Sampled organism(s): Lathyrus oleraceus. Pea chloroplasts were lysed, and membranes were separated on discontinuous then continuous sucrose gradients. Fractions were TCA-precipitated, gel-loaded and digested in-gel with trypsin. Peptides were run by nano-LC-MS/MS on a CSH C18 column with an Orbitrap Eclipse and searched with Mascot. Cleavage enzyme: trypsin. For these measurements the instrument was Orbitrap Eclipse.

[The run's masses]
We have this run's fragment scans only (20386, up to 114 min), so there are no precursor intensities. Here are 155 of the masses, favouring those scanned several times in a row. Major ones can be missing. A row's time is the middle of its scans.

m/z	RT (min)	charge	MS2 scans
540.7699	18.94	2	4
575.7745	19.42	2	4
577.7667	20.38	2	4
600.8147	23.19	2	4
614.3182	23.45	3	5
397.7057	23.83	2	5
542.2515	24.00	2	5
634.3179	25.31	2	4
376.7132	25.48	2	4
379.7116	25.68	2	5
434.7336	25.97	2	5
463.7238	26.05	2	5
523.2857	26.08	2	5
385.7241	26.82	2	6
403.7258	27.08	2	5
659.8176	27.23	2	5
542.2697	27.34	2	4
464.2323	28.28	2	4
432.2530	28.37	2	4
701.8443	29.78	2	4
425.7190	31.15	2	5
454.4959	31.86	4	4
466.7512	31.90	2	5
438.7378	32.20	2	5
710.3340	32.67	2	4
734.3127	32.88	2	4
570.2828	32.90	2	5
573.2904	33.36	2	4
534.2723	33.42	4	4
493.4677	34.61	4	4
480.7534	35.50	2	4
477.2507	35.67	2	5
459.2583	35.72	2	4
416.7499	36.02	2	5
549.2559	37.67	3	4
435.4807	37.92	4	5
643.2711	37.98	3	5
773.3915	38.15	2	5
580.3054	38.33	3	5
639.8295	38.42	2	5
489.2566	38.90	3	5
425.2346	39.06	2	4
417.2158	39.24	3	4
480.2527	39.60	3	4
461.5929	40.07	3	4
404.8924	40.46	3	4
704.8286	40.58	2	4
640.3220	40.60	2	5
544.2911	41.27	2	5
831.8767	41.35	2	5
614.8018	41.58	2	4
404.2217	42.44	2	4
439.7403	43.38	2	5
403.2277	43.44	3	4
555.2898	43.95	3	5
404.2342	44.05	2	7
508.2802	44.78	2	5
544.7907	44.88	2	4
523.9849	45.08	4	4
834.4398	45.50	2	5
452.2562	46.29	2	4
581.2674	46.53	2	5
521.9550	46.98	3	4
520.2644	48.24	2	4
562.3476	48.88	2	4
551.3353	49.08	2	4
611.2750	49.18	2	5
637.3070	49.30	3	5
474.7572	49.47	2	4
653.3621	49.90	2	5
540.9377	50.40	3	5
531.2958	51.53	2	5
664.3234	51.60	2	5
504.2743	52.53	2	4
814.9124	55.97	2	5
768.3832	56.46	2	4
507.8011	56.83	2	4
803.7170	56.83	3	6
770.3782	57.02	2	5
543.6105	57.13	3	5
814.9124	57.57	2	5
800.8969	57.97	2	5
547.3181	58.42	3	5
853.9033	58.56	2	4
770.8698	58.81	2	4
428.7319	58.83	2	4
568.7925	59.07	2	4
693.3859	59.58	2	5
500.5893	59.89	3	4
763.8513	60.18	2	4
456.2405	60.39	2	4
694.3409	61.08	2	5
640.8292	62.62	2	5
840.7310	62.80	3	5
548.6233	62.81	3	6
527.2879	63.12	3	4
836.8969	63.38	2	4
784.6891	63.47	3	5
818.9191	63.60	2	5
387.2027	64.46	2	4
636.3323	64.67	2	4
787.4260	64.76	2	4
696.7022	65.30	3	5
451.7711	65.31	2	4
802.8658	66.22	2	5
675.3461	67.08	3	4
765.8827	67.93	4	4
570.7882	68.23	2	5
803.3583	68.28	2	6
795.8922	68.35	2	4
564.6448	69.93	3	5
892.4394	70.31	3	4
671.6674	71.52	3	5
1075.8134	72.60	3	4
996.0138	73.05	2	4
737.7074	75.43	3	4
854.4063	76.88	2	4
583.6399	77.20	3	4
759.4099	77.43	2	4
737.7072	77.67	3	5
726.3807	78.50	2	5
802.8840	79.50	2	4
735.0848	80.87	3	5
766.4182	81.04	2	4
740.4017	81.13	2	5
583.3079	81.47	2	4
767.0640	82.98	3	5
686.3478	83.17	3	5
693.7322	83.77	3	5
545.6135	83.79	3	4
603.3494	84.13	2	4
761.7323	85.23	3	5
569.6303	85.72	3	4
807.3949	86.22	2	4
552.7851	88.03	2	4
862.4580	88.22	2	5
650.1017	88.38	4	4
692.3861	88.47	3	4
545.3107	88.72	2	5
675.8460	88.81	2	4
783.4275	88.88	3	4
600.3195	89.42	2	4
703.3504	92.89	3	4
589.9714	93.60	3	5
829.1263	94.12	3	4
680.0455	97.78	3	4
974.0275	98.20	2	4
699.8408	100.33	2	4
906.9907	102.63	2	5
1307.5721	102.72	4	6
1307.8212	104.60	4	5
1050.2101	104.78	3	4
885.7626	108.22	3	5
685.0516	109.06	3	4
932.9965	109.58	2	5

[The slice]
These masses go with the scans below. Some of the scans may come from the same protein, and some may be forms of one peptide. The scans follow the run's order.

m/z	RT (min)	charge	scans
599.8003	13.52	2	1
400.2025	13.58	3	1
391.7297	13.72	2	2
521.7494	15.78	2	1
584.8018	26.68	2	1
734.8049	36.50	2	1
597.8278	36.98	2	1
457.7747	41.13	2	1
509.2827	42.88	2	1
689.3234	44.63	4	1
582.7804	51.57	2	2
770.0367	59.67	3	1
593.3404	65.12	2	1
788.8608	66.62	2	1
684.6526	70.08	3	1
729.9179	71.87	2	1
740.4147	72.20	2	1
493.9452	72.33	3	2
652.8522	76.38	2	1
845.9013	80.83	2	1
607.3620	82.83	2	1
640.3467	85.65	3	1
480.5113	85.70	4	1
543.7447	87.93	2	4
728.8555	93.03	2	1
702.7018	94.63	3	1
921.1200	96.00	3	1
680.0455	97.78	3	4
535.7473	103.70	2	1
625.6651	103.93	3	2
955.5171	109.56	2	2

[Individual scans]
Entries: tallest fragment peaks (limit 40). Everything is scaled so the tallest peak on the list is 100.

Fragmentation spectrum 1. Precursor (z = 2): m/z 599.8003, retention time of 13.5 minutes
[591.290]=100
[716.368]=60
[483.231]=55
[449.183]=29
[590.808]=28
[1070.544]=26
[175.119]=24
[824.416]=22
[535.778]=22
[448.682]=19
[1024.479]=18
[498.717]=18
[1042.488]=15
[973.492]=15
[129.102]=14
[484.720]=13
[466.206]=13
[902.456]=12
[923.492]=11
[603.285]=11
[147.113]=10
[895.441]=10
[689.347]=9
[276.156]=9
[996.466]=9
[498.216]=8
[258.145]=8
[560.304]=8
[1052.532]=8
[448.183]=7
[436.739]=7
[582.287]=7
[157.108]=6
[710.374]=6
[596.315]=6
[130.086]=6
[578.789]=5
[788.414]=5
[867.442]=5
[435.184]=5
Suggested sequence: RGGPDIGGGGAER
Match confidence: high, 99%
Fragment matches: 175.119 is y1, 603.285 is y7, 716.368 is y8, 1042.488 is y12, 483.231 is b5, 596.315 is b6, 895.441 is b11, 1024.479 is b12, 157.108 is y1-H2O, 466.206 is b5-NH3, 867.442 is a11, 591.290 is parent-NH3++

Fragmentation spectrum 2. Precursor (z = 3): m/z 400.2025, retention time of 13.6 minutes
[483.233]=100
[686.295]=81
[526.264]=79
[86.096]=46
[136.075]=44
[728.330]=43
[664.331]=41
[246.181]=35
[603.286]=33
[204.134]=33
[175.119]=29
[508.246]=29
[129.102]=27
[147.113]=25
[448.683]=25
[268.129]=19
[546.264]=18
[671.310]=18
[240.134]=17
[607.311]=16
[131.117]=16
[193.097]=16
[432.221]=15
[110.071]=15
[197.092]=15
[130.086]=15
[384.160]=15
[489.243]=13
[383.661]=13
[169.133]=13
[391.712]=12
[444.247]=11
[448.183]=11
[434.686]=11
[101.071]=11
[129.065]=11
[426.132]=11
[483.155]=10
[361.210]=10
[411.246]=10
The same neutral mass as scan 1, in a different charge state and at about the same time. Shared peaks include that scan's b5, y1 and y7.
Suggested sequence: RGGPDIGGGGAER
Match confidence: high, 99%
Fragment matches: 175.119 is y1, 432.221 is y4, 489.243 is y5, 546.264 is y6, 603.286 is y7, 483.233 is b5, 86.096 is imm L/I
Probable second peptide in the scan: AGYM(ox)DVK [z=2] - 129.065 is b2, 147.113 is y1, 246.181 is y2, 361.210 is y3, 508.246 is y4, 671.310 is y5, 728.330 is y6

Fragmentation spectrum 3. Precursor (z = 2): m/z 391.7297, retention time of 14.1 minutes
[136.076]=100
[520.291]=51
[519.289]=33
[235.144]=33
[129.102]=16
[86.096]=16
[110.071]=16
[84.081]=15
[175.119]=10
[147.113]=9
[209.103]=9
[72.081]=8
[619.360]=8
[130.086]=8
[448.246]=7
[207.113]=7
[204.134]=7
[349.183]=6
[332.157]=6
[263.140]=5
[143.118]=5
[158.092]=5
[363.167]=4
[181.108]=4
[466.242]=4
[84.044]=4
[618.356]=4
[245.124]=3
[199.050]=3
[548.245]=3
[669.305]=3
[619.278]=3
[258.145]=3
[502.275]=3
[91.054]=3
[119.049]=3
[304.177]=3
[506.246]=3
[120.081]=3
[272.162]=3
Suggested sequence: HALGSIGK
Match confidence: high, 99%
Fragment matches: 147.113 is y1, 204.134 is y2, 209.103 is b2, 466.242 is b5, 129.102 is y1-H2O, 130.086 is y1-NH3, 304.177 is b3-H2O, 181.108 is a2, 84.081 is imm K-NH3, 86.096 is imm L/I, 110.071 is imm H

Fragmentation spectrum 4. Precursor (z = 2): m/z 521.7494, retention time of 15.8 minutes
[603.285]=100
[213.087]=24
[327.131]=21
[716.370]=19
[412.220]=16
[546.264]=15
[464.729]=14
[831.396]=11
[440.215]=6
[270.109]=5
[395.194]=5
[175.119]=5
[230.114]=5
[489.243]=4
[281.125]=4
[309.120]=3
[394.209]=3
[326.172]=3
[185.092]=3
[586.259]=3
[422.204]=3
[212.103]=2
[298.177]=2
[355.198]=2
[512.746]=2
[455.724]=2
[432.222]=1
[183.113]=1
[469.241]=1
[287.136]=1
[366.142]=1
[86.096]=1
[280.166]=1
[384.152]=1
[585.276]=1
Compared with scan 2, this peptide measures about 156.10 Da lighter. Shared peaks include scan 2's y1, y4, y5, y6 and y7. Moved by the same mass: scan 2's b5 to 327.131 (b4 here).
Suggested sequence: GGPDIGGGGAER
Match confidence: high, 99%
Fragment matches: 175.119 is y1, 432.222 is y4, 489.243 is y5, 546.264 is y6, 603.285 is y7, 716.370 is y8, 831.396 is y9, 464.729 is y10++, 212.103 is b3, 327.131 is b4, 440.215 is b5, 287.136 is y2-NH3, 585.276 is y7-H2O, 586.259 is y7-NH3, 455.724 is y10-H2O++, 309.120 is b4-H2O, 422.204 is b5-H2O, 412.220 is a5, 512.746 is parent-H2O++, 185.092 is int. PD-CO, 213.087 is int. PD, 270.109 is int. GPD, 326.172 is int. PDI, 86.096 is imm L/I

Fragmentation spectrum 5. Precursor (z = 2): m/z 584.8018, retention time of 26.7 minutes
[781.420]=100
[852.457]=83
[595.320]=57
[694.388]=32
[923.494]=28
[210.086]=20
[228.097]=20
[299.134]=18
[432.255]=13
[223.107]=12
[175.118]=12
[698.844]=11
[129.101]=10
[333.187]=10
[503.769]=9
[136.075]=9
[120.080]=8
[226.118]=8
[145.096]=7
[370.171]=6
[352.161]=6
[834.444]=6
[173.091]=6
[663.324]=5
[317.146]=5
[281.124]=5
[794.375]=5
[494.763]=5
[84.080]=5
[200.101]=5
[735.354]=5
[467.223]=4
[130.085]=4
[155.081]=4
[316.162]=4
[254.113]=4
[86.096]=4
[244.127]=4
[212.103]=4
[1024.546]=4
Suggested sequence: GSTAASVYVSAR
Match confidence: high, 99%
Fragment matches: 175.118 is y1, 333.187 is y3, 432.255 is y4, 595.320 is y5, 694.388 is y6, 781.420 is y7, 852.457 is y8, 923.494 is y9, 1024.546 is y10, 317.146 is b4, 316.162 is y3-NH3, 834.444 is y8-H2O, 503.769 is y10-H2O++, 228.097 is b3-H2O, 299.134 is b4-H2O, 370.171 is b5-H2O, 145.096 is int. TA-CO, 155.081 is int. TA-H2O, 173.091 is int. TA, 226.118 is int. TAA-H2O, 244.127 is int. TAA, 136.075 is imm Y

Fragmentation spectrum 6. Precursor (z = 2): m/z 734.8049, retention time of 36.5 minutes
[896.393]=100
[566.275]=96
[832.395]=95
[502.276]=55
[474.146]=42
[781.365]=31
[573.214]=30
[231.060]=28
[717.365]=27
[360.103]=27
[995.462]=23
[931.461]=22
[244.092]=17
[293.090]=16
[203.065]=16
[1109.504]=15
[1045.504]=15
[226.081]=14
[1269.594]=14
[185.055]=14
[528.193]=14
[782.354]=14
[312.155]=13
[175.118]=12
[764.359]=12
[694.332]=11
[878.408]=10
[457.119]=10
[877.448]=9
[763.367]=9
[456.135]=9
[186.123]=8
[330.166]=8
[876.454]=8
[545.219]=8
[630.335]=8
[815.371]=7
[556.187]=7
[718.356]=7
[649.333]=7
Suggested sequence: DDENVN(deam)SQPFM(ox)R
Match confidence: fairly high, 95%
Fragment matches: 175.118 is y1, 566.275 is y4, 694.332 is y5, 781.365 is y6, 896.393 is y7, 995.462 is y8, 1109.504 is y9, 231.060 is b2, 360.103 is b3, 474.146 is b4, 573.214 is b5, 502.276 is y4-CH4SO, 630.335 is y5-CH4SO, 717.365 is y6-CH4SO, 832.395 is y7-CH4SO, 931.461 is y8-CH4SO, 1045.504 is y9-CH4SO, 456.135 is b4-H2O, 457.119 is b4-NH3, 556.187 is b5-NH3, 203.065 is a2, 545.219 is a5, 226.081 is int. EN-H2O, 244.092 is int. EN

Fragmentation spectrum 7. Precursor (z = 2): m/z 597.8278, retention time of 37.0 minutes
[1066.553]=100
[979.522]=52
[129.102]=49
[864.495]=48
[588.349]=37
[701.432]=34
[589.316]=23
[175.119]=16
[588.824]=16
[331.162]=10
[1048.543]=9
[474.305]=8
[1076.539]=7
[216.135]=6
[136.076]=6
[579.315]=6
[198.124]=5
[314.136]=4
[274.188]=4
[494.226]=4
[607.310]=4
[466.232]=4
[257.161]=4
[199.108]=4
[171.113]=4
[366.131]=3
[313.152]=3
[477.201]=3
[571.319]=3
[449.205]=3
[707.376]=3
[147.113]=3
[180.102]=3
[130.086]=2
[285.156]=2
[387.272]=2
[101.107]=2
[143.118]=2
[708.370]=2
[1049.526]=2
Suggested sequence: KSDYINSIVR
Match confidence: high, 99%
Fragment matches: 175.119 is y1, 274.188 is y2, 387.272 is y3, 474.305 is y4, 588.349 is y5, 701.432 is y6, 864.495 is y7, 979.522 is y8, 1066.553 is y9, 216.135 is b2, 331.162 is b3, 494.226 is b4, 607.310 is b5, 257.161 is y2-NH3, 571.319 is y5-NH3, 1048.543 is y9-H2O, 1049.526 is y9-NH3, 198.124 is b2-H2O, 199.108 is b2-NH3, 313.152 is b3-H2O, 314.136 is b3-NH3, 477.201 is b4-NH3, 101.107 is a1, 466.232 is a4, 579.315 is a5, 588.824 is parent-H2O++, 589.316 is parent-NH3++, 366.131 is int. SDY, 136.076 is imm Y

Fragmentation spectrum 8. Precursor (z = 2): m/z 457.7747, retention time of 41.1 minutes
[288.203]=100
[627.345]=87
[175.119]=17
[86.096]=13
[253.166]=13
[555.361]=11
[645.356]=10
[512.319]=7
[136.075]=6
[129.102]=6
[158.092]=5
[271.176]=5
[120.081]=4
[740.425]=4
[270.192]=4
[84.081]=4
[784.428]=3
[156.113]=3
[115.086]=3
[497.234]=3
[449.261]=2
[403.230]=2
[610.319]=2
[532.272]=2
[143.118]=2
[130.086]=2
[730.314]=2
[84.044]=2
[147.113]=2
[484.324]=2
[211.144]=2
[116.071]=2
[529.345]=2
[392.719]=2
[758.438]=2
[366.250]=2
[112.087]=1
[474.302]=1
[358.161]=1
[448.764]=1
Suggested sequence: LRLEDLR
Match confidence: high, 99%
Fragment matches: 175.119 is y1, 288.203 is y2, 403.230 is y3, 532.272 is y4, 645.356 is y5, 270.192 is b2, 512.319 is b4, 627.345 is b5, 740.425 is b6, 158.092 is y1-NH3, 271.176 is y2-NH3, 784.428 is y6-NH3, 392.719 is y6-NH3++, 253.166 is b2-NH3, 366.250 is b3-NH3, 610.319 is b5-NH3, 484.324 is a4, 448.764 is parent-H2O++, 449.261 is parent-NH3++, 358.161 is int. LED, 84.044 is imm E-H2O, 86.096 is imm L/I, 112.087 is imm R-NH3

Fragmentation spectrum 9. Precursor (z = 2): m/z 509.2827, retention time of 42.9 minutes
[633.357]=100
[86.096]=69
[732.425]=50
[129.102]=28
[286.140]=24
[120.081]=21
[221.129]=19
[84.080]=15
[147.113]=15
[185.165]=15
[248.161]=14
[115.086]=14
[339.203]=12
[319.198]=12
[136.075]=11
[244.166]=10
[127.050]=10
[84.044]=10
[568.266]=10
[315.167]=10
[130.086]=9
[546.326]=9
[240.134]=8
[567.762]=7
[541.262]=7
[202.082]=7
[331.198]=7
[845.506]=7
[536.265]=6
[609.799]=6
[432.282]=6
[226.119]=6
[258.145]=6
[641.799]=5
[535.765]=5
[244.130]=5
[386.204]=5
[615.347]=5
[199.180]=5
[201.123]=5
Suggested sequence: GDLVSNLATK
Match confidence: high, 99%
Fragment matches: 147.113 is y1, 248.161 is y2, 319.198 is y3, 432.282 is y4, 546.326 is y5, 633.357 is y6, 732.425 is y7, 845.506 is y8, 286.140 is b3, 129.102 is y1-H2O, 130.086 is y1-NH3, 615.347 is y6-H2O, 258.145 is a3, 202.082 is int. SN, 315.167 is int. SNL, 386.204 is int. SNLA, 84.080 is imm K-NH3, 86.096 is imm L/I

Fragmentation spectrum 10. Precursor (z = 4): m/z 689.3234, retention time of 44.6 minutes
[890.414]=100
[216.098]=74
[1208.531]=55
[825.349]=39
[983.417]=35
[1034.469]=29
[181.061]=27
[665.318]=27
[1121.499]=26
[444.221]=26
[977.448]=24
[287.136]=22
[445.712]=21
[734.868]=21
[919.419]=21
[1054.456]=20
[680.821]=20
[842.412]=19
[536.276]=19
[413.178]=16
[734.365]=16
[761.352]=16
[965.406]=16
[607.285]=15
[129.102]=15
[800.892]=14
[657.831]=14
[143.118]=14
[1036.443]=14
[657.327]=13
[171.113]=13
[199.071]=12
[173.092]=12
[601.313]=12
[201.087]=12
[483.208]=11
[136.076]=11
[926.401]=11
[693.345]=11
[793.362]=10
Suggested sequence: SQAETGEIKGHYLNATAGTC(cam)EEM(ox)LK
Match confidence: fairly high, 90%
Fragment matches: 536.276 is y4, 665.318 is y5, 825.349 is y6, 413.178 is y6++, 926.401 is y7, 983.417 is y8, 1054.456 is y9, 216.098 is b2, 287.136 is b3, 129.102 is y1-H2O, 761.352 is y6-CH4SO, 919.419 is y8-CH4SO, 965.406 is y8-H2O, 483.208 is y8-H2O++, 1036.443 is y9-H2O, 1208.531 is y11-H2O, 199.071 is b2-NH3, 173.092 is int. AT, 201.087 is int. AE, 136.076 is imm Y
Probable second peptide in the scan: VASSGSPWYGPDR [z=2] - 171.113 is b2, 444.221 is y4, 607.285 is y5, 793.362 is y6, 890.414 is y7, 977.448 is y8, 1034.469 is y9, 1121.499 is y10

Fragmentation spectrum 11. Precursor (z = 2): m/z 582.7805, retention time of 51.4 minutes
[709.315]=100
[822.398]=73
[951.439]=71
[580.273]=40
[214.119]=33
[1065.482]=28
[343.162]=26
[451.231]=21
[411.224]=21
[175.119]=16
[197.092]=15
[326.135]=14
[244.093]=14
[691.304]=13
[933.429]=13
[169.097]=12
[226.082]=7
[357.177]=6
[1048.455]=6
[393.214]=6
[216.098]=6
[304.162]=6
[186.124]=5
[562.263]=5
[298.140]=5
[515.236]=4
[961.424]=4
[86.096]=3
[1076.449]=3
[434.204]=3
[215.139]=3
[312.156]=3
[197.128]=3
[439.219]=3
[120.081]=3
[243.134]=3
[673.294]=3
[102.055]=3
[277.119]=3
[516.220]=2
Suggested sequence: VNELEEFER
Match confidence: high, 99%
Fragment matches: 175.119 is y1, 304.162 is y2, 451.231 is y3, 580.273 is y4, 709.315 is y5, 822.398 is y6, 951.439 is y7, 1065.482 is y8, 214.119 is b2, 343.162 is b3, 434.204 is y3-NH3, 562.263 is y4-H2O, 691.304 is y5-H2O, 933.429 is y7-H2O, 1048.455 is y8-NH3, 197.092 is b2-NH3, 326.135 is b3-NH3, 439.219 is b4-NH3, 186.124 is a2, 215.139 is int. EL-CO, 216.098 is int. NE-CO, 226.082 is int. NE-H2O, 243.134 is int. EL, 244.093 is int. NE, 277.119 is int. EF, 357.177 is int. NEL, 86.096 is imm L/I, 102.055 is imm E, 120.081 is imm F

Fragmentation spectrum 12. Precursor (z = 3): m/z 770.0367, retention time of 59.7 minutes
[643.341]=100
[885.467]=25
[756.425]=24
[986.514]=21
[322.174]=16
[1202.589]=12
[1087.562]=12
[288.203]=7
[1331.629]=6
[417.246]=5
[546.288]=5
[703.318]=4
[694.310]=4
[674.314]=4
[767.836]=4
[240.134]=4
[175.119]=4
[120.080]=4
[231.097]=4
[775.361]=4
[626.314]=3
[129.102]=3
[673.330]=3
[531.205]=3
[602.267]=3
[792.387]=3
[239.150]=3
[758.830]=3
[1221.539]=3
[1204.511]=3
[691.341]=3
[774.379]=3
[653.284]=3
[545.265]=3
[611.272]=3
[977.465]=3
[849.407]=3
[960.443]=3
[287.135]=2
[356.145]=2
Suggested sequence: QKGTFETGQEDTTEIPEELR
Match confidence: high, 99%
Fragment matches: 175.119 is y1, 288.203 is y2, 417.246 is y3, 546.288 is y4, 643.341 is y5, 322.174 is y5++, 756.425 is y6, 885.467 is y7, 986.514 is y8, 1087.562 is y9, 1202.589 is y10, 1331.629 is y11, 691.341 is b6, 792.387 is b7, 849.407 is b8, 977.465 is b9, 1221.539 is b11, 611.272 is b11++, 626.314 is y5-NH3, 239.150 is b2-H2O, 240.134 is b2-NH3, 120.080 is b2-H2O++, 673.330 is b6-H2O, 674.314 is b6-NH3, 774.379 is b7-H2O, 775.361 is b7-NH3, 960.443 is b9-NH3, 1204.511 is b11-NH3, 602.267 is b11-H2O++, 653.284 is b12-NH3++, 703.318 is b13-H2O++, 767.836 is b14-H2O++, 231.097 is int. ET, 287.135 is int. TGQ, 356.145 is int. PEE

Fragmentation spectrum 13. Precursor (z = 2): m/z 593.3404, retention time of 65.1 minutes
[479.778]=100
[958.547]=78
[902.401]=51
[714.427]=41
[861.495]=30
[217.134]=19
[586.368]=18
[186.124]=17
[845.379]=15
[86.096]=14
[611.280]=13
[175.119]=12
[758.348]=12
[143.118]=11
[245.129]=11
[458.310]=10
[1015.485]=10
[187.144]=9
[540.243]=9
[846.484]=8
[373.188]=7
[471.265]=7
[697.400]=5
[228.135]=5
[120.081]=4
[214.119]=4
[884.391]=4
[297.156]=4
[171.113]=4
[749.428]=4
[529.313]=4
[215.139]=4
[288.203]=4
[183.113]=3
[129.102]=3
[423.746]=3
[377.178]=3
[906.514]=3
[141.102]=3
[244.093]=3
Suggested sequence: AGVPFQQGLIR
Match confidence: high, 99%
Fragment matches: 175.119 is y1, 288.203 is y2, 458.310 is y4, 586.368 is y5, 714.427 is y6, 861.495 is y7, 958.547 is y8, 479.778 is y8++, 529.313 is y9++, 228.135 is b3, 697.400 is y6-NH3, 471.265 is y8-NH3++, 143.118 is int. GL-CO, 171.113 is int. GL, 217.134 is int. PF-CO, 245.129 is int. PF, 373.188 is int. PFQ, 86.096 is imm L/I, 120.081 is imm F

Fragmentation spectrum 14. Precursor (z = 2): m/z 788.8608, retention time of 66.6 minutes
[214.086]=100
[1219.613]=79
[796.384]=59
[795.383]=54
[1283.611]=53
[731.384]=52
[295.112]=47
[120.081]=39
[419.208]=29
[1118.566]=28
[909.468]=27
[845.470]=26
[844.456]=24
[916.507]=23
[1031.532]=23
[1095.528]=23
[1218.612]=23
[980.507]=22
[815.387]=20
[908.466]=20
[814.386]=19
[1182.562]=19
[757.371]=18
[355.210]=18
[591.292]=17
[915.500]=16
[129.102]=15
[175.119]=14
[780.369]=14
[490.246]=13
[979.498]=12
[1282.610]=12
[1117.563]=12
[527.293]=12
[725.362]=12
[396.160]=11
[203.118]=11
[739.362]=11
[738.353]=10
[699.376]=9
Suggested sequence: FM(ox)TSDALGFTAPM(ox)R
Match confidence: high, 99%
Fragment matches: 175.119 is y1, 419.208 is y3, 490.246 is y4, 591.292 is y5, 738.353 is y6, 795.383 is y7, 908.466 is y8, 979.498 is y9, 1282.610 is y12, 295.112 is b2, 396.160 is b3, 355.210 is y3-CH4SO, 527.293 is y5-CH4SO, 731.384 is y7-CH4SO, 915.500 is y9-CH4SO, 1117.563 is y11-CH4SO, 1218.612 is y12-CH4SO, 120.081 is imm F

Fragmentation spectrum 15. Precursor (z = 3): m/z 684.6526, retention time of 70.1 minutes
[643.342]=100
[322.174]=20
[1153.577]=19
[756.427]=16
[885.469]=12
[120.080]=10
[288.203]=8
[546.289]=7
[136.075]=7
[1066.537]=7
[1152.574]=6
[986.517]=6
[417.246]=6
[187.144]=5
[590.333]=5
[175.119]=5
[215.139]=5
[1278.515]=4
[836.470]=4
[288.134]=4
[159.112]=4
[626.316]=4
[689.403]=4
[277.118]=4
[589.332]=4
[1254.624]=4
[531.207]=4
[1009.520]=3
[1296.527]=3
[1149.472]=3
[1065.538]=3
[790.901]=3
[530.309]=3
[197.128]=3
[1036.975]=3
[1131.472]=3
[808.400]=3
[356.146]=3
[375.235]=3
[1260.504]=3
Relative to scan 12, the neutral mass is about 256.15 Da lighter. Shared peaks include that scan's y2, y3, y4, y5, y5++, y6, y7 and y8.
Suggested sequence: GTFETGQEDTTEIPEELR
Match confidence: fairly high, 90%
Fragment matches: 175.119 is y1, 288.203 is y2, 417.246 is y3, 546.289 is y4, 643.342 is y5, 322.174 is y5++, 756.427 is y6, 885.469 is y7, 986.517 is y8, 1296.527 is b12, 626.316 is y5-NH3, 288.134 is b3-H2O, 1149.472 is b11-H2O, 1278.515 is b12-H2O, 277.118 is int. FE, 356.146 is int. PEE, 120.080 is imm F

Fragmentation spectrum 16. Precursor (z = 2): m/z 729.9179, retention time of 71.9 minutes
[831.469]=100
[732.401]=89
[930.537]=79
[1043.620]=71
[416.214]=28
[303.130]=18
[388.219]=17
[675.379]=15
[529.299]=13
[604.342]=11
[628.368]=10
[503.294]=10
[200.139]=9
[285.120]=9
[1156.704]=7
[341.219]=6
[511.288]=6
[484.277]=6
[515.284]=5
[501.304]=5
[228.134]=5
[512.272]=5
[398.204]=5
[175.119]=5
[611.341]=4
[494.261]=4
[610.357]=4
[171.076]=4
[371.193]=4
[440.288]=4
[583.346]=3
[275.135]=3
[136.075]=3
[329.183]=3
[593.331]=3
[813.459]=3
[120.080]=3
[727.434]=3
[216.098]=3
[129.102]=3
Suggested sequence: STNILVVGATGTLGR
Match confidence: high, 99%
Fragment matches: 175.119 is y1, 503.294 is y5, 604.342 is y6, 675.379 is y7, 732.401 is y8, 831.469 is y9, 930.537 is y10, 1043.620 is y11, 1156.704 is y12, 303.130 is b3, 416.214 is b4, 529.299 is b5, 628.368 is b6, 727.434 is b7, 813.459 is y9-H2O, 171.076 is b2-H2O, 285.120 is b3-H2O, 398.204 is b4-H2O, 511.288 is b5-H2O, 512.272 is b5-NH3, 610.357 is b6-H2O, 611.341 is b6-NH3, 275.135 is a3, 388.219 is a4, 501.304 is a5, 200.139 is int. NI-CO, 216.098 is int. TN, 228.134 is int. NI, 329.183 is int. TNI, 341.219 is int. NIL, 440.288 is int. NILV

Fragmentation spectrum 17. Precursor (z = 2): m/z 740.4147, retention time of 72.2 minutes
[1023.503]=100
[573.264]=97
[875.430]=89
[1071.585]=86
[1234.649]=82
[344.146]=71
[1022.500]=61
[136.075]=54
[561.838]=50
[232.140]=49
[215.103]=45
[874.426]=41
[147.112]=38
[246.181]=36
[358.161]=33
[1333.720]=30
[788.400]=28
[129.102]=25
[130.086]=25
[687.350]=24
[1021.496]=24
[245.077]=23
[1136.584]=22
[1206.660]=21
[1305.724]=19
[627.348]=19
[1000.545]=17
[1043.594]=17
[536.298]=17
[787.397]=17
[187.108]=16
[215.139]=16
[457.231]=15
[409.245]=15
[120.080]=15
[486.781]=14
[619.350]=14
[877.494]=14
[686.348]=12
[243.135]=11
Suggested sequence: LEDLRIPYAYVK
Match confidence: high, 99%
Fragment matches: 147.112 is y1, 246.181 is y2, 409.245 is y3, 561.838 is y9++, 619.350 is y10++, 243.135 is b2, 358.161 is b3, 627.348 is b5, 1000.545 is b8, 1071.585 is b9, 536.298 is b9++, 1234.649 is b10, 1333.720 is b11, 129.102 is y1-H2O, 130.086 is y1-NH3, 215.139 is a2, 1043.594 is a9, 1206.660 is a10, 1305.724 is a11, 136.075 is imm Y
Probable second peptide in the scan: VDELFSTIPEDGR [z=2] - 215.103 is b2, 232.140 is y2, 344.146 is b3, 457.231 is b4, 573.264 is y5, 686.348 is y6, 787.397 is y7, 874.426 is y8, 1021.496 is y9

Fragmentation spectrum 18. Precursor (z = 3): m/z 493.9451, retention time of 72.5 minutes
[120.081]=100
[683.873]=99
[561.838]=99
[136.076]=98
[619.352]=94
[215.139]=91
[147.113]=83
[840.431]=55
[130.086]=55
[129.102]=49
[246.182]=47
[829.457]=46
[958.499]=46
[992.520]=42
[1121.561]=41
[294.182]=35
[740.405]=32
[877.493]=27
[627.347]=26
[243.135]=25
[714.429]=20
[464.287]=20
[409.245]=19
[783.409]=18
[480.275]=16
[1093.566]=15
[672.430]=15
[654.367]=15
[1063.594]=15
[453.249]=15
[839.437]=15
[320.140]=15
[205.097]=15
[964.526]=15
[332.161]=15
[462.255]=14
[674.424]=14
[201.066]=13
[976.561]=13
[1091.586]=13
Same neutral mass as scan 17, in a different charge state and at about the same time. Shared peaks include that scan's b2, b5, y1, y2, y3, y9++ and y10++.
Suggested sequence: LEDLRIPYAYVK
Match confidence: high, 99%
Fragment matches: 147.113 is y1, 246.182 is y2, 409.245 is y3, 740.405 is y6, 561.838 is y9++, 619.352 is y10++, 683.873 is y11++, 243.135 is b2, 627.347 is b5, 129.102 is y1-H2O, 130.086 is y1-NH3, 215.139 is a2, 332.161 is int. PYA, 136.076 is imm Y

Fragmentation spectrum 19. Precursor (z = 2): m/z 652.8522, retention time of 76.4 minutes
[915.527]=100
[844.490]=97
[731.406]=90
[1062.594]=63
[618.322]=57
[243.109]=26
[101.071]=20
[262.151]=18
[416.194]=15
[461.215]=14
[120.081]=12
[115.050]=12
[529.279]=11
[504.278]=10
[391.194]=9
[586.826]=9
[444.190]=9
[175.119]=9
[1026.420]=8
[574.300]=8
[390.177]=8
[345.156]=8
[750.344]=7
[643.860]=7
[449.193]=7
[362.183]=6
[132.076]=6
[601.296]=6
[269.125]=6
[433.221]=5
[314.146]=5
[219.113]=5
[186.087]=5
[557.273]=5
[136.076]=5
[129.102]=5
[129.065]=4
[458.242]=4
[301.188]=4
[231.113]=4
Suggested sequence: GGQFALINLESR
Match confidence: high, 99%
Fragment matches: 175.119 is y1, 262.151 is y2, 391.194 is y3, 504.278 is y4, 618.322 is y5, 731.406 is y6, 844.490 is y7, 915.527 is y8, 1062.594 is y9, 115.050 is b2, 243.109 is b3, 390.177 is b4, 461.215 is b5, 574.300 is b6, 601.296 is y5-NH3, 586.826 is y10-H2O++, 444.190 is b5-NH3, 557.273 is b6-NH3, 362.183 is a4, 433.221 is a5, 186.087 is int. GQ, 219.113 is int. FA, 101.071 is imm Q, 120.081 is imm F

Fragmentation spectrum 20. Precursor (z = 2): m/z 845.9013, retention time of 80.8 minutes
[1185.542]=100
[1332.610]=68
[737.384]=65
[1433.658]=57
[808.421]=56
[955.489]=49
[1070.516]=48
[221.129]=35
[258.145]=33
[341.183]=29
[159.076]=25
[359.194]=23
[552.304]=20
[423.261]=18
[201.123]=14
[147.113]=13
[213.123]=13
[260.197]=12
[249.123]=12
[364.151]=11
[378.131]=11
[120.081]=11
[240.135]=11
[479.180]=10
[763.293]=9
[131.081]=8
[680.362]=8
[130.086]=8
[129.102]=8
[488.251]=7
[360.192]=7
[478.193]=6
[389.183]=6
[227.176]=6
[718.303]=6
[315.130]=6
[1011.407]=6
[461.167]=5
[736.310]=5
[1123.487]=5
Suggested sequence: TGVTFDDFAGQEYIK
Match confidence: high, 99%
Fragment matches: 147.113 is y1, 260.197 is y2, 423.261 is y3, 552.304 is y4, 680.362 is y5, 737.384 is y6, 808.421 is y7, 955.489 is y8, 1070.516 is y9, 1185.542 is y10, 1332.610 is y11, 1433.658 is y12, 159.076 is b2, 258.145 is b3, 359.194 is b4, 736.310 is b7, 129.102 is y1-H2O, 130.086 is y1-NH3, 240.135 is b3-H2O, 341.183 is b4-H2O, 488.251 is b5-H2O, 718.303 is b7-H2O, 131.081 is a2, 201.123 is int. VT, 221.129 is int. TF-CO, 249.123 is int. TF, 315.130 is int. GQE, 364.151 is int. TFD, 378.131 is int. FDD, 478.193 is int. GQEY, 479.180 is int. TFDD, 120.081 is imm F

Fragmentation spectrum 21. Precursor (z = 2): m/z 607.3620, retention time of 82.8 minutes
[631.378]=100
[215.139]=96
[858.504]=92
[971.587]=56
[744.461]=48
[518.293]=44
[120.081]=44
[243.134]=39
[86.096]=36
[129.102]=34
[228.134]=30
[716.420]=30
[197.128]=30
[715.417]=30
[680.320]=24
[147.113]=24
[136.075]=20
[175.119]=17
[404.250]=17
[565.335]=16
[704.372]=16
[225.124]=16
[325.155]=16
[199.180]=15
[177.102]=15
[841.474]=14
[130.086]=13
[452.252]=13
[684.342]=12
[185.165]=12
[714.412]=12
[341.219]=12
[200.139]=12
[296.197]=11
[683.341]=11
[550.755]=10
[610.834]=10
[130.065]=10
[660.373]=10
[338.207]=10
Suggested sequence: ELLNILNSAVK
Match confidence: high, 99%
Fragment matches: 147.113 is y1, 404.250 is y4, 518.293 is y5, 631.378 is y6, 744.461 is y7, 858.504 is y8, 971.587 is y9, 243.134 is b2, 129.102 is y1-H2O, 130.086 is y1-NH3, 841.474 is y8-NH3, 225.124 is b2-H2O, 338.207 is b3-H2O, 452.252 is b4-H2O, 565.335 is b5-H2O, 215.139 is a2, 200.139 is int. LN-CO, 228.134 is int. LN, 341.219 is int. LLN, 86.096 is imm L/I

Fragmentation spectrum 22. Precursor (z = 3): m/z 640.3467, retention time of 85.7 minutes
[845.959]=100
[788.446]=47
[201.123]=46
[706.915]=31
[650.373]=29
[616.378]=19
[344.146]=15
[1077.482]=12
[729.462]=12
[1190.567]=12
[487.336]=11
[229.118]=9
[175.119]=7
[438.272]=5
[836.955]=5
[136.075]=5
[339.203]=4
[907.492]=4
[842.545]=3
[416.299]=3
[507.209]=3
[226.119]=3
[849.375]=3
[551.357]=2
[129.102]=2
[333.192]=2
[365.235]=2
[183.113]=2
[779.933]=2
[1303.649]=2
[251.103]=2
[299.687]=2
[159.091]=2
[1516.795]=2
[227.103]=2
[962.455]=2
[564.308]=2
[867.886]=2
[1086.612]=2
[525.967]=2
Suggested sequence: DLDYIGRDELLEALKR
Match confidence: high, 99%
Fragment matches: 175.119 is y1, 416.299 is y3, 487.336 is y4, 616.378 is y5, 729.462 is y6, 365.235 is y6++, 842.545 is y7, 1086.612 is y9, 650.373 is y11++, 706.915 is y12++, 788.446 is y13++, 525.967 is y13+++, 845.959 is y14++, 564.308 is y14+++, 229.118 is b2, 344.146 is b3, 507.209 is b4, 1077.482 is b9, 1190.567 is b10, 1303.649 is b11, 299.687 is y5-H2O++, 779.933 is y13-NH3++, 836.955 is y14-H2O++, 201.123 is a2, 136.075 is imm Y

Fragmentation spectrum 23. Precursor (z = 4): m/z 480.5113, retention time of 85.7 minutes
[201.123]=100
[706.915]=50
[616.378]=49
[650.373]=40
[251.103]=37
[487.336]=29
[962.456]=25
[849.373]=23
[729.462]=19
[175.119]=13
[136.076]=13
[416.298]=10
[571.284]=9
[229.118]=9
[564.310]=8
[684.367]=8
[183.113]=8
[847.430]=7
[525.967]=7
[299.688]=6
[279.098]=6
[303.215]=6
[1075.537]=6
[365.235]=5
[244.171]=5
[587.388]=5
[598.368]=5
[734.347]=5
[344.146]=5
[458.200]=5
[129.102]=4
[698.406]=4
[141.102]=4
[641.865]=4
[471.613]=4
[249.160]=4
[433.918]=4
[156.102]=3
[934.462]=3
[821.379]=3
The same neutral mass as scan 22, in a different charge state and at about the same time. The peaks in common include scan 22's y4, y5, y6, y6++, y11++, y12++, y13+++ and y14+++.
Suggested sequence: DLDYIGRDELLEALKR
Match confidence: high, 99%
Fragment matches: 175.119 is y1, 303.215 is y2, 416.298 is y3, 487.336 is y4, 244.171 is y4++, 616.378 is y5, 729.462 is y6, 365.235 is y6++, 650.373 is y11++, 433.918 is y11+++, 706.915 is y12++, 471.613 is y12+++, 525.967 is y13+++, 564.310 is y14+++, 229.118 is b2, 344.146 is b3, 598.368 is y5-H2O, 299.688 is y5-H2O++, 641.865 is y11-NH3++, 698.406 is y12-NH3++, 201.123 is a2, 251.103 is int. DY-CO, 279.098 is int. DY, 458.200 is int. GRDE, 136.076 is imm Y

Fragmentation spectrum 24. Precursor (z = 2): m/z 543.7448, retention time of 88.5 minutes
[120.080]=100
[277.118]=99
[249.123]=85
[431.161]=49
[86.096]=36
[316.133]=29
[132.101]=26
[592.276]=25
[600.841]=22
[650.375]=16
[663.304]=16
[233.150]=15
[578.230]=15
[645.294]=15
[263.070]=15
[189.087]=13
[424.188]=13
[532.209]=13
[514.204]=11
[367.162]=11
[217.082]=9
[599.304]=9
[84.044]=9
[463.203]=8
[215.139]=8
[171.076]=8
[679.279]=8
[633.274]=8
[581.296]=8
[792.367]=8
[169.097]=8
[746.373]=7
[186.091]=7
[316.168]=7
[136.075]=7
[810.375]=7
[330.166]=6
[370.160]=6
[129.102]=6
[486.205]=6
Suggested sequence: FEFPAM(ox)DTL
Match confidence: high, 99%
Fragment matches: 132.101 is y1, 233.150 is y2, 663.304 is y6, 810.375 is y7, 277.118 is b2, 424.188 is b3, 592.276 is b5, 215.139 is y2-H2O, 330.166 is y3-H2O, 599.304 is y6-CH4SO, 645.294 is y6-H2O, 746.373 is y7-CH4SO, 792.367 is y7-H2O, 249.123 is a2, 169.097 is int. PA, 189.087 is int. DT-CO, 217.082 is int. DT, 263.070 is int. M(ox)D, 316.133 is int. PAM(ox), 316.168 is int. FPA, 431.161 is int. PAM(ox)D, 463.203 is int. FPAM(ox), 532.209 is int. PAM(ox)DT, 84.044 is imm E-H2O, 86.096 is imm L/I, 120.080 is imm F

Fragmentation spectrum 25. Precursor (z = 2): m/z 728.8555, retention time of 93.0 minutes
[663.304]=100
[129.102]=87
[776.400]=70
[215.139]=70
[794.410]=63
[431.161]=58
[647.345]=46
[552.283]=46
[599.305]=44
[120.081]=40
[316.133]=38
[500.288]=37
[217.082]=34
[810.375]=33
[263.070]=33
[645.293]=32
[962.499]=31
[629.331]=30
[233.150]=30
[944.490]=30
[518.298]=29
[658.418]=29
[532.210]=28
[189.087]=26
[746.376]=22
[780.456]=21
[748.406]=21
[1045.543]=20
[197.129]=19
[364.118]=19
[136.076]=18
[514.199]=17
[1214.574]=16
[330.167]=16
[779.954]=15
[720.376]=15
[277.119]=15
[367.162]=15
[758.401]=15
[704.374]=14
Against scan 24, the neutral mass is about 370.22 Da heavier. The peaks in common include scan 24's y2, y6 and y7. Shifted by that mass: scan 24's b2 to 647.345 (b5 here), b3 to 794.410 (b6 here), b5 to 962.499 (b8 here).
Suggested sequence: EIKFEFPAM(ox)DTL
Match confidence: high, 99%
Fragment matches: 233.150 is y2, 663.304 is y6, 810.375 is y7, 1214.574 is y10, 518.298 is b4, 647.345 is b5, 794.410 is b6, 962.499 is b8, 330.167 is y3-H2O, 599.305 is y6-CH4SO, 645.293 is y6-H2O, 746.376 is y7-CH4SO, 500.288 is b4-H2O, 629.331 is b5-H2O, 776.400 is b6-H2O, 944.490 is b8-H2O, 1045.543 is b9-CH4SO, 215.139 is a2, 189.087 is int. DT-CO, 217.082 is int. DT, 263.070 is int. M(ox)D, 277.119 is int. FE, 316.133 is int. PAM(ox), 364.118 is int. M(ox)DT, 431.161 is int. PAM(ox)D, 532.210 is int. PAM(ox)DT, 552.283 is int. KFEF, 120.081 is imm F

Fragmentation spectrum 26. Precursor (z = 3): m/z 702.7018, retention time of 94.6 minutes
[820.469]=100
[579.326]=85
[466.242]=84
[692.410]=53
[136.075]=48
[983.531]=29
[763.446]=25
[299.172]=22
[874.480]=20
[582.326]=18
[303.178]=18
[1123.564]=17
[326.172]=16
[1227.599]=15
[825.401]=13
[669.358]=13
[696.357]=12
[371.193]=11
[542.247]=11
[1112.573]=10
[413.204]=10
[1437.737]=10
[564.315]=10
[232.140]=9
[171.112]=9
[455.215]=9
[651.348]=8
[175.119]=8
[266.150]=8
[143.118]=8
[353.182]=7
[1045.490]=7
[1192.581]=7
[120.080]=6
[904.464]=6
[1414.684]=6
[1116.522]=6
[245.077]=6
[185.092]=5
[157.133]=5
Suggested sequence: VAQPSVSPLDEYGALIYAGR
Match confidence: high, 99%
Fragment matches: 175.119 is y1, 232.140 is y2, 303.178 is y3, 466.242 is y4, 579.326 is y5, 692.410 is y6, 763.446 is y7, 820.469 is y8, 983.531 is y9, 1112.573 is y10, 1227.599 is y11, 1437.737 is y13, 904.464 is y17++, 171.112 is b2, 299.172 is b3, 582.326 is b6, 669.358 is b7, 1123.564 is b11, 1414.684 is b14, 564.315 is b6-H2O, 651.348 is b7-H2O, 143.118 is a2, 185.092 is int. PS, 245.077 is int. DE, 326.172 is int. PLD, 371.193 is int. PSVS, 413.204 is int. SPLD, 455.215 is int. PLDE, 136.075 is imm Y

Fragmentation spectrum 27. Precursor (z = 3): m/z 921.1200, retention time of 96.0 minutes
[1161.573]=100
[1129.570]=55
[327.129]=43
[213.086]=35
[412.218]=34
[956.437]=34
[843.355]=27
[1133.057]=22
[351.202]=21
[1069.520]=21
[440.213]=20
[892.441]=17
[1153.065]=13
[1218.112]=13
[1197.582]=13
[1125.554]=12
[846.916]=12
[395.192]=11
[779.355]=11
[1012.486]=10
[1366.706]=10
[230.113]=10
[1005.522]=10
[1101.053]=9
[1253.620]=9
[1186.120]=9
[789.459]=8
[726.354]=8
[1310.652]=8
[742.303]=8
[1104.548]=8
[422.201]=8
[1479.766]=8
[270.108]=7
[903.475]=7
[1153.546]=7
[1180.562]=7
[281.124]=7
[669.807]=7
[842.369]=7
Suggested sequence: GGPDIGGGGAEREQGLLQILTEM(ox)DGFK
Match confidence: high, 99%
Fragment matches: 351.202 is y3, 742.303 is y6, 843.355 is y7, 956.437 is y8, 1069.520 is y9, 1197.582 is y10, 1310.652 is y11, 1104.548 is y20++, 1133.057 is y21++, 1161.573 is y22++, 1218.112 is y23++, 327.129 is b4, 440.213 is b5, 669.807 is b15++, 726.354 is b16++, 846.916 is b18++, 779.355 is y7-CH4SO, 892.441 is y8-CH4SO, 1005.522 is y9-CH4SO, 1180.562 is y10-NH3, 1101.053 is y21-CH4SO++, 1129.570 is y22-CH4SO++, 1153.065 is y22-NH3++, 1186.120 is y23-CH4SO++, 422.201 is b5-H2O, 412.218 is a5, 213.086 is int. PD, 270.108 is int. GPD

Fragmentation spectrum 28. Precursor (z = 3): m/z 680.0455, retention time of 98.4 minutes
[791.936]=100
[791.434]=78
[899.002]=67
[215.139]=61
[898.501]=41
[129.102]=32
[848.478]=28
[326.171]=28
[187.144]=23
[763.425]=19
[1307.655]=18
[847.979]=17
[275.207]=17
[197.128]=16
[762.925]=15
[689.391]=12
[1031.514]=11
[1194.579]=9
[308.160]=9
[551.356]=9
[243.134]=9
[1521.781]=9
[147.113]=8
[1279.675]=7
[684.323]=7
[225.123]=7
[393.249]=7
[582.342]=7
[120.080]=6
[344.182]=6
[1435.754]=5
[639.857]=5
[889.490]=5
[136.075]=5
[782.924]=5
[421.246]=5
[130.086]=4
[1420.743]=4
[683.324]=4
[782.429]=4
Suggested sequence: EITLGFVDLLRDDYIKK
Match confidence: high, 99%
Fragment matches: 147.113 is y1, 275.207 is y2, 551.356 is y4, 582.342 is y9++, 639.857 is y10++, 689.391 is y11++, 762.925 is y12++, 791.434 is y13++, 847.979 is y14++, 898.501 is y15++, 243.134 is b2, 344.182 is b3, 129.102 is y1-H2O, 130.086 is y1-NH3, 782.429 is y13-H2O++, 782.924 is y13-NH3++, 889.490 is y15-H2O++, 225.123 is b2-H2O, 326.171 is b3-H2O, 215.139 is a2, 120.080 is imm F, 136.075 is imm Y, 763.425 is y12++ 13C, 791.936 is y13++ 13C, 848.478 is y14++ 13C, 899.002 is y15++ 13C

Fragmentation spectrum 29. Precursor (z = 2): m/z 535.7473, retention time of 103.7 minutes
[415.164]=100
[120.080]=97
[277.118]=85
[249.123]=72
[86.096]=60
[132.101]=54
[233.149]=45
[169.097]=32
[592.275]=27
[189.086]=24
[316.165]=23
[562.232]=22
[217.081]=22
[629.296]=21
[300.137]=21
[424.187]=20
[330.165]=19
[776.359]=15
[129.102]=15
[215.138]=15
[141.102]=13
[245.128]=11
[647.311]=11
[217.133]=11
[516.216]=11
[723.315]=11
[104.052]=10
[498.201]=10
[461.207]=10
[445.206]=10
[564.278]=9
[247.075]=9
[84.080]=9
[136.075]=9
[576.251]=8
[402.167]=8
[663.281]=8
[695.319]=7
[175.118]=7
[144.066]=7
Compared with scan 24, this peptide measures about 16.00 Da lighter. Recurring here: scan 24's b2, b3, b5, y1 and y2. Shifted by that mass: that scan's y6 to 647.311.
Suggested sequence: FEFPAMDTL
Match confidence: high, 99%
Fragment matches: 132.101 is y1, 233.149 is y2, 647.311 is y6, 277.118 is b2, 424.187 is b3, 592.275 is b5, 723.315 is b6, 215.138 is y2-H2O, 330.165 is y3-H2O, 461.207 is y4-H2O, 629.296 is y6-H2O, 776.359 is y7-H2O, 249.123 is a2, 564.278 is a5, 695.319 is a6, 141.102 is int. PA-CO, 169.097 is int. PA, 189.086 is int. DT-CO, 217.081 is int. DT, 217.133 is int. FP-CO, 245.128 is int. FP, 247.075 is int. MD, 300.137 is int. PAM, 316.165 is int. FPA, 415.164 is int. PAMD, 445.206 is int. EFPA, 86.096 is imm L/I, 104.052 is imm M, 120.080 is imm F

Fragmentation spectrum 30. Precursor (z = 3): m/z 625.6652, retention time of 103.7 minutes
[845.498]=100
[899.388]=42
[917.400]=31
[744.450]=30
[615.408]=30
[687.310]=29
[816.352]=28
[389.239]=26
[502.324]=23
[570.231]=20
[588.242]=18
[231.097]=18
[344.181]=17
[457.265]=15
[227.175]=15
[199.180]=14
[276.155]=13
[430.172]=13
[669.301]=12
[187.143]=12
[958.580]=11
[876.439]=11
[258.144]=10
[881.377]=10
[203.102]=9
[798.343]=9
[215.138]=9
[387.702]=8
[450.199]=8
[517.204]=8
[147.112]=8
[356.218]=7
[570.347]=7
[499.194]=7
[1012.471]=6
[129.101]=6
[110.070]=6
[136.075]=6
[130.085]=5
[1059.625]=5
Suggested sequence: EYHSAVETITEILLEK
Match confidence: high, 99%
Fragment matches: 147.112 is y1, 276.155 is y2, 389.239 is y3, 502.324 is y4, 615.408 is y5, 744.450 is y6, 845.498 is y7, 958.580 is y8, 1059.625 is y9, 430.172 is b3, 517.204 is b4, 588.242 is b5, 687.310 is b6, 816.352 is b7, 917.400 is b8, 129.101 is y1-H2O, 130.085 is y1-NH3, 258.144 is y2-H2O, 499.194 is b4-H2O, 570.231 is b5-H2O, 669.301 is b6-H2O, 798.343 is b7-H2O, 899.388 is b8-H2O, 450.199 is b8-H2O++, 1012.471 is b9-H2O, 187.143 is int. TI-CO, 199.180 is int. IL-CO, 203.102 is int. ET-CO, 215.138 is int. TI, 227.175 is int. IL, 231.097 is int. ET, 344.181 is int. ETI, 356.218 is int. EIL, 457.265 is int. ITEI, 110.070 is imm H, 136.075 is imm Y

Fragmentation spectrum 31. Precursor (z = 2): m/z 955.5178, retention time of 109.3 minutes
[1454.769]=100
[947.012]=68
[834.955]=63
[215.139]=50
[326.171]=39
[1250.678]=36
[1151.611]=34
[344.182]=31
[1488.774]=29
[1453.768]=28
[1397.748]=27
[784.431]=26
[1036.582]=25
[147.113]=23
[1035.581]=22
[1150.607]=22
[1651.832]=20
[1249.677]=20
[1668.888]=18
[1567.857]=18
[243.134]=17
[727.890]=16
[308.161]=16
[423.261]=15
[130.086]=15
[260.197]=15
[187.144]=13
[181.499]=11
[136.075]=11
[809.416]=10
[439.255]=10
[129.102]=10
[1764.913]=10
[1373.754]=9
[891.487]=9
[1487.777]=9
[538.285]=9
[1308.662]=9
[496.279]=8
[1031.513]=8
Compared with scan 28, the neutral mass is about 128.09 Da lighter. Recurring here: scan 28's b2, b3 and y1. Moved by the same mass: that scan's y4 to 423.261 (y3 here).
Suggested sequence: EITLGFVDLLRDDYIK
Match confidence: high, 99%
Fragment matches: 147.113 is y1, 260.197 is y2, 423.261 is y3, 538.285 is y4, 809.416 is y6, 1035.581 is y8, 1150.607 is y9, 1249.677 is y10, 1453.768 is y12, 243.134 is b2, 344.182 is b3, 1487.777 is b13, 129.102 is y1-H2O, 130.086 is y1-NH3, 326.171 is b3-H2O, 439.255 is b4-H2O, 496.279 is b5-H2O, 215.139 is a2, 947.012 is parent-NH3++, 136.075 is imm Y, 1036.582 is y8 13C

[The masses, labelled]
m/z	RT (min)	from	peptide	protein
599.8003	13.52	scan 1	RGGPDIGGGGAER	Inactive ATP-dependent zinc metalloprotease FTSHI 4 (A0A9D4WMH4)
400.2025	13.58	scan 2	RGGPDIGGGGAER	Inactive ATP-dependent zinc metalloprotease FTSHI 4 (A0A9D4WMH4)
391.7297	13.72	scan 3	HALGSIGK	Inactive ATP-dependent zinc metalloprotease FTSHI 4 (A0A9D4WMH4)
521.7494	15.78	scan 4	GGPDIGGGGAER	Inactive ATP-dependent zinc metalloprotease FTSHI 4 (A0A9D4WMH4)
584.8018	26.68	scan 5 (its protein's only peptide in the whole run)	GSTAASVYVSAR	Aminotransferase acs10 (A0A9D4YJ55) (rests on one peptide)
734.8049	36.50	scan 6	DDENVN(deam)SQPFM(ox)R	rbcL
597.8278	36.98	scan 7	KSDYINSIVR	Inactive ATP-dependent zinc metalloprotease FTSHI 4 (A0A9D4WMH4)
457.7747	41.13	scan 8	LRLEDLR	rbcL
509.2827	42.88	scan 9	GDLVSNLATK	Inactive ATP-dependent zinc metalloprotease FTSHI 4 (A0A9D4WMH4)
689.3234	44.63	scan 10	SQAETGEIKGHYLNATAGTC(cam)EEM(ox)LK	rbcL
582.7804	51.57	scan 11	VNELEEFER	Inactive ATP-dependent zinc metalloprotease FTSHI 4 (A0A9D4WMH4)
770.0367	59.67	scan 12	QKGTFETGQEDTTEIPEELR	Inactive ATP-dependent zinc metalloprotease FTSHI 4 (A0A9D4WMH4)
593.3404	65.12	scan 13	AGVPFQQGLIR	amidophosphoribosyltransferase (A0A9D4VTE6)
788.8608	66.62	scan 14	FM(ox)TSDALGFTAPM(ox)R	argininosuccinate lyase (A0A9D5AG87)
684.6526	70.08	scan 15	GTFETGQEDTTEIPEELR	Inactive ATP-dependent zinc metalloprotease FTSHI 4 (A0A9D4WMH4)
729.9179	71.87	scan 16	STNILVVGATGTLGR	NmrA-like domain-containing protein (A0A9D4WIR4)
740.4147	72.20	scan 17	LEDLRIPYAYVK	rbcL
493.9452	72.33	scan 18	LEDLRIPYAYVK	rbcL
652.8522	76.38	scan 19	GGQFALINLESR	Uncharacterized protein (A0A9D4VEK6)
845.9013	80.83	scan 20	TGVTFDDFAGQEYIK	Inactive ATP-dependent zinc metalloprotease FTSHI 4 (A0A9D4WMH4)
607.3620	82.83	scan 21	ELLNILNSAVK	Chaperonin 60 subunit beta 4, chloroplastic (A0A9D4YCD6)
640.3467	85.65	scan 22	DLDYIGRDELLEALKR	Inactive ATP-dependent zinc metalloprotease FTSHI 4 (A0A9D4WMH4)
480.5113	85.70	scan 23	DLDYIGRDELLEALKR	Inactive ATP-dependent zinc metalloprotease FTSHI 4 (A0A9D4WMH4)
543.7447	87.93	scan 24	FEFPAM(ox)DTL	rbcL
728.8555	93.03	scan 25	EIKFEFPAM(ox)DTL	rbcL
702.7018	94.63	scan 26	VAQPSVSPLDEYGALIYAGR	Inactive ATP-dependent zinc metalloprotease FTSHI 4 (A0A9D4WMH4)
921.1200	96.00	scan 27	GGPDIGGGGAEREQGLLQILTEM(ox)DGFK	Inactive ATP-dependent zinc metalloprotease FTSHI 4 (A0A9D4WMH4)
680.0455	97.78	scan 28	EITLGFVDLLRDDYIKK	rbcL
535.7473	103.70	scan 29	FEFPAMDTL	rbcL
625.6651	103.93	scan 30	EYHSAVETITEILLEK	Inactive ATP-dependent zinc metalloprotease FTSHI 4 (A0A9D4WMH4)
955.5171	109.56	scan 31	EITLGFVDLLRDDYIK	rbcL

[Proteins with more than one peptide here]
- Scans 1, 2, 3, 4, 7, 9, 11, 12, 15, 20, 22, 23, 26, 27 and 30: 13 peptides of Inactive ATP-dependent zinc metalloprotease FTSHI 4 (KIW84_051984, A0A9D4WMH4). These scans cover residues 86-94, 279-286, 298-312, 411-438, 533-568, 619-628, 681-690, 712-727 and 745-764 of its 842 residues.
- Scans 6, 8, 10, 17, 18, 24, 25, 28, 29 and 31: 8 peptides of Ribulose bisphosphate carboxylase large chain (rbcL, P04717). These scans cover residues 133-146, 202-213, 228-252, 340-356 and 464-475 of its 475 residues.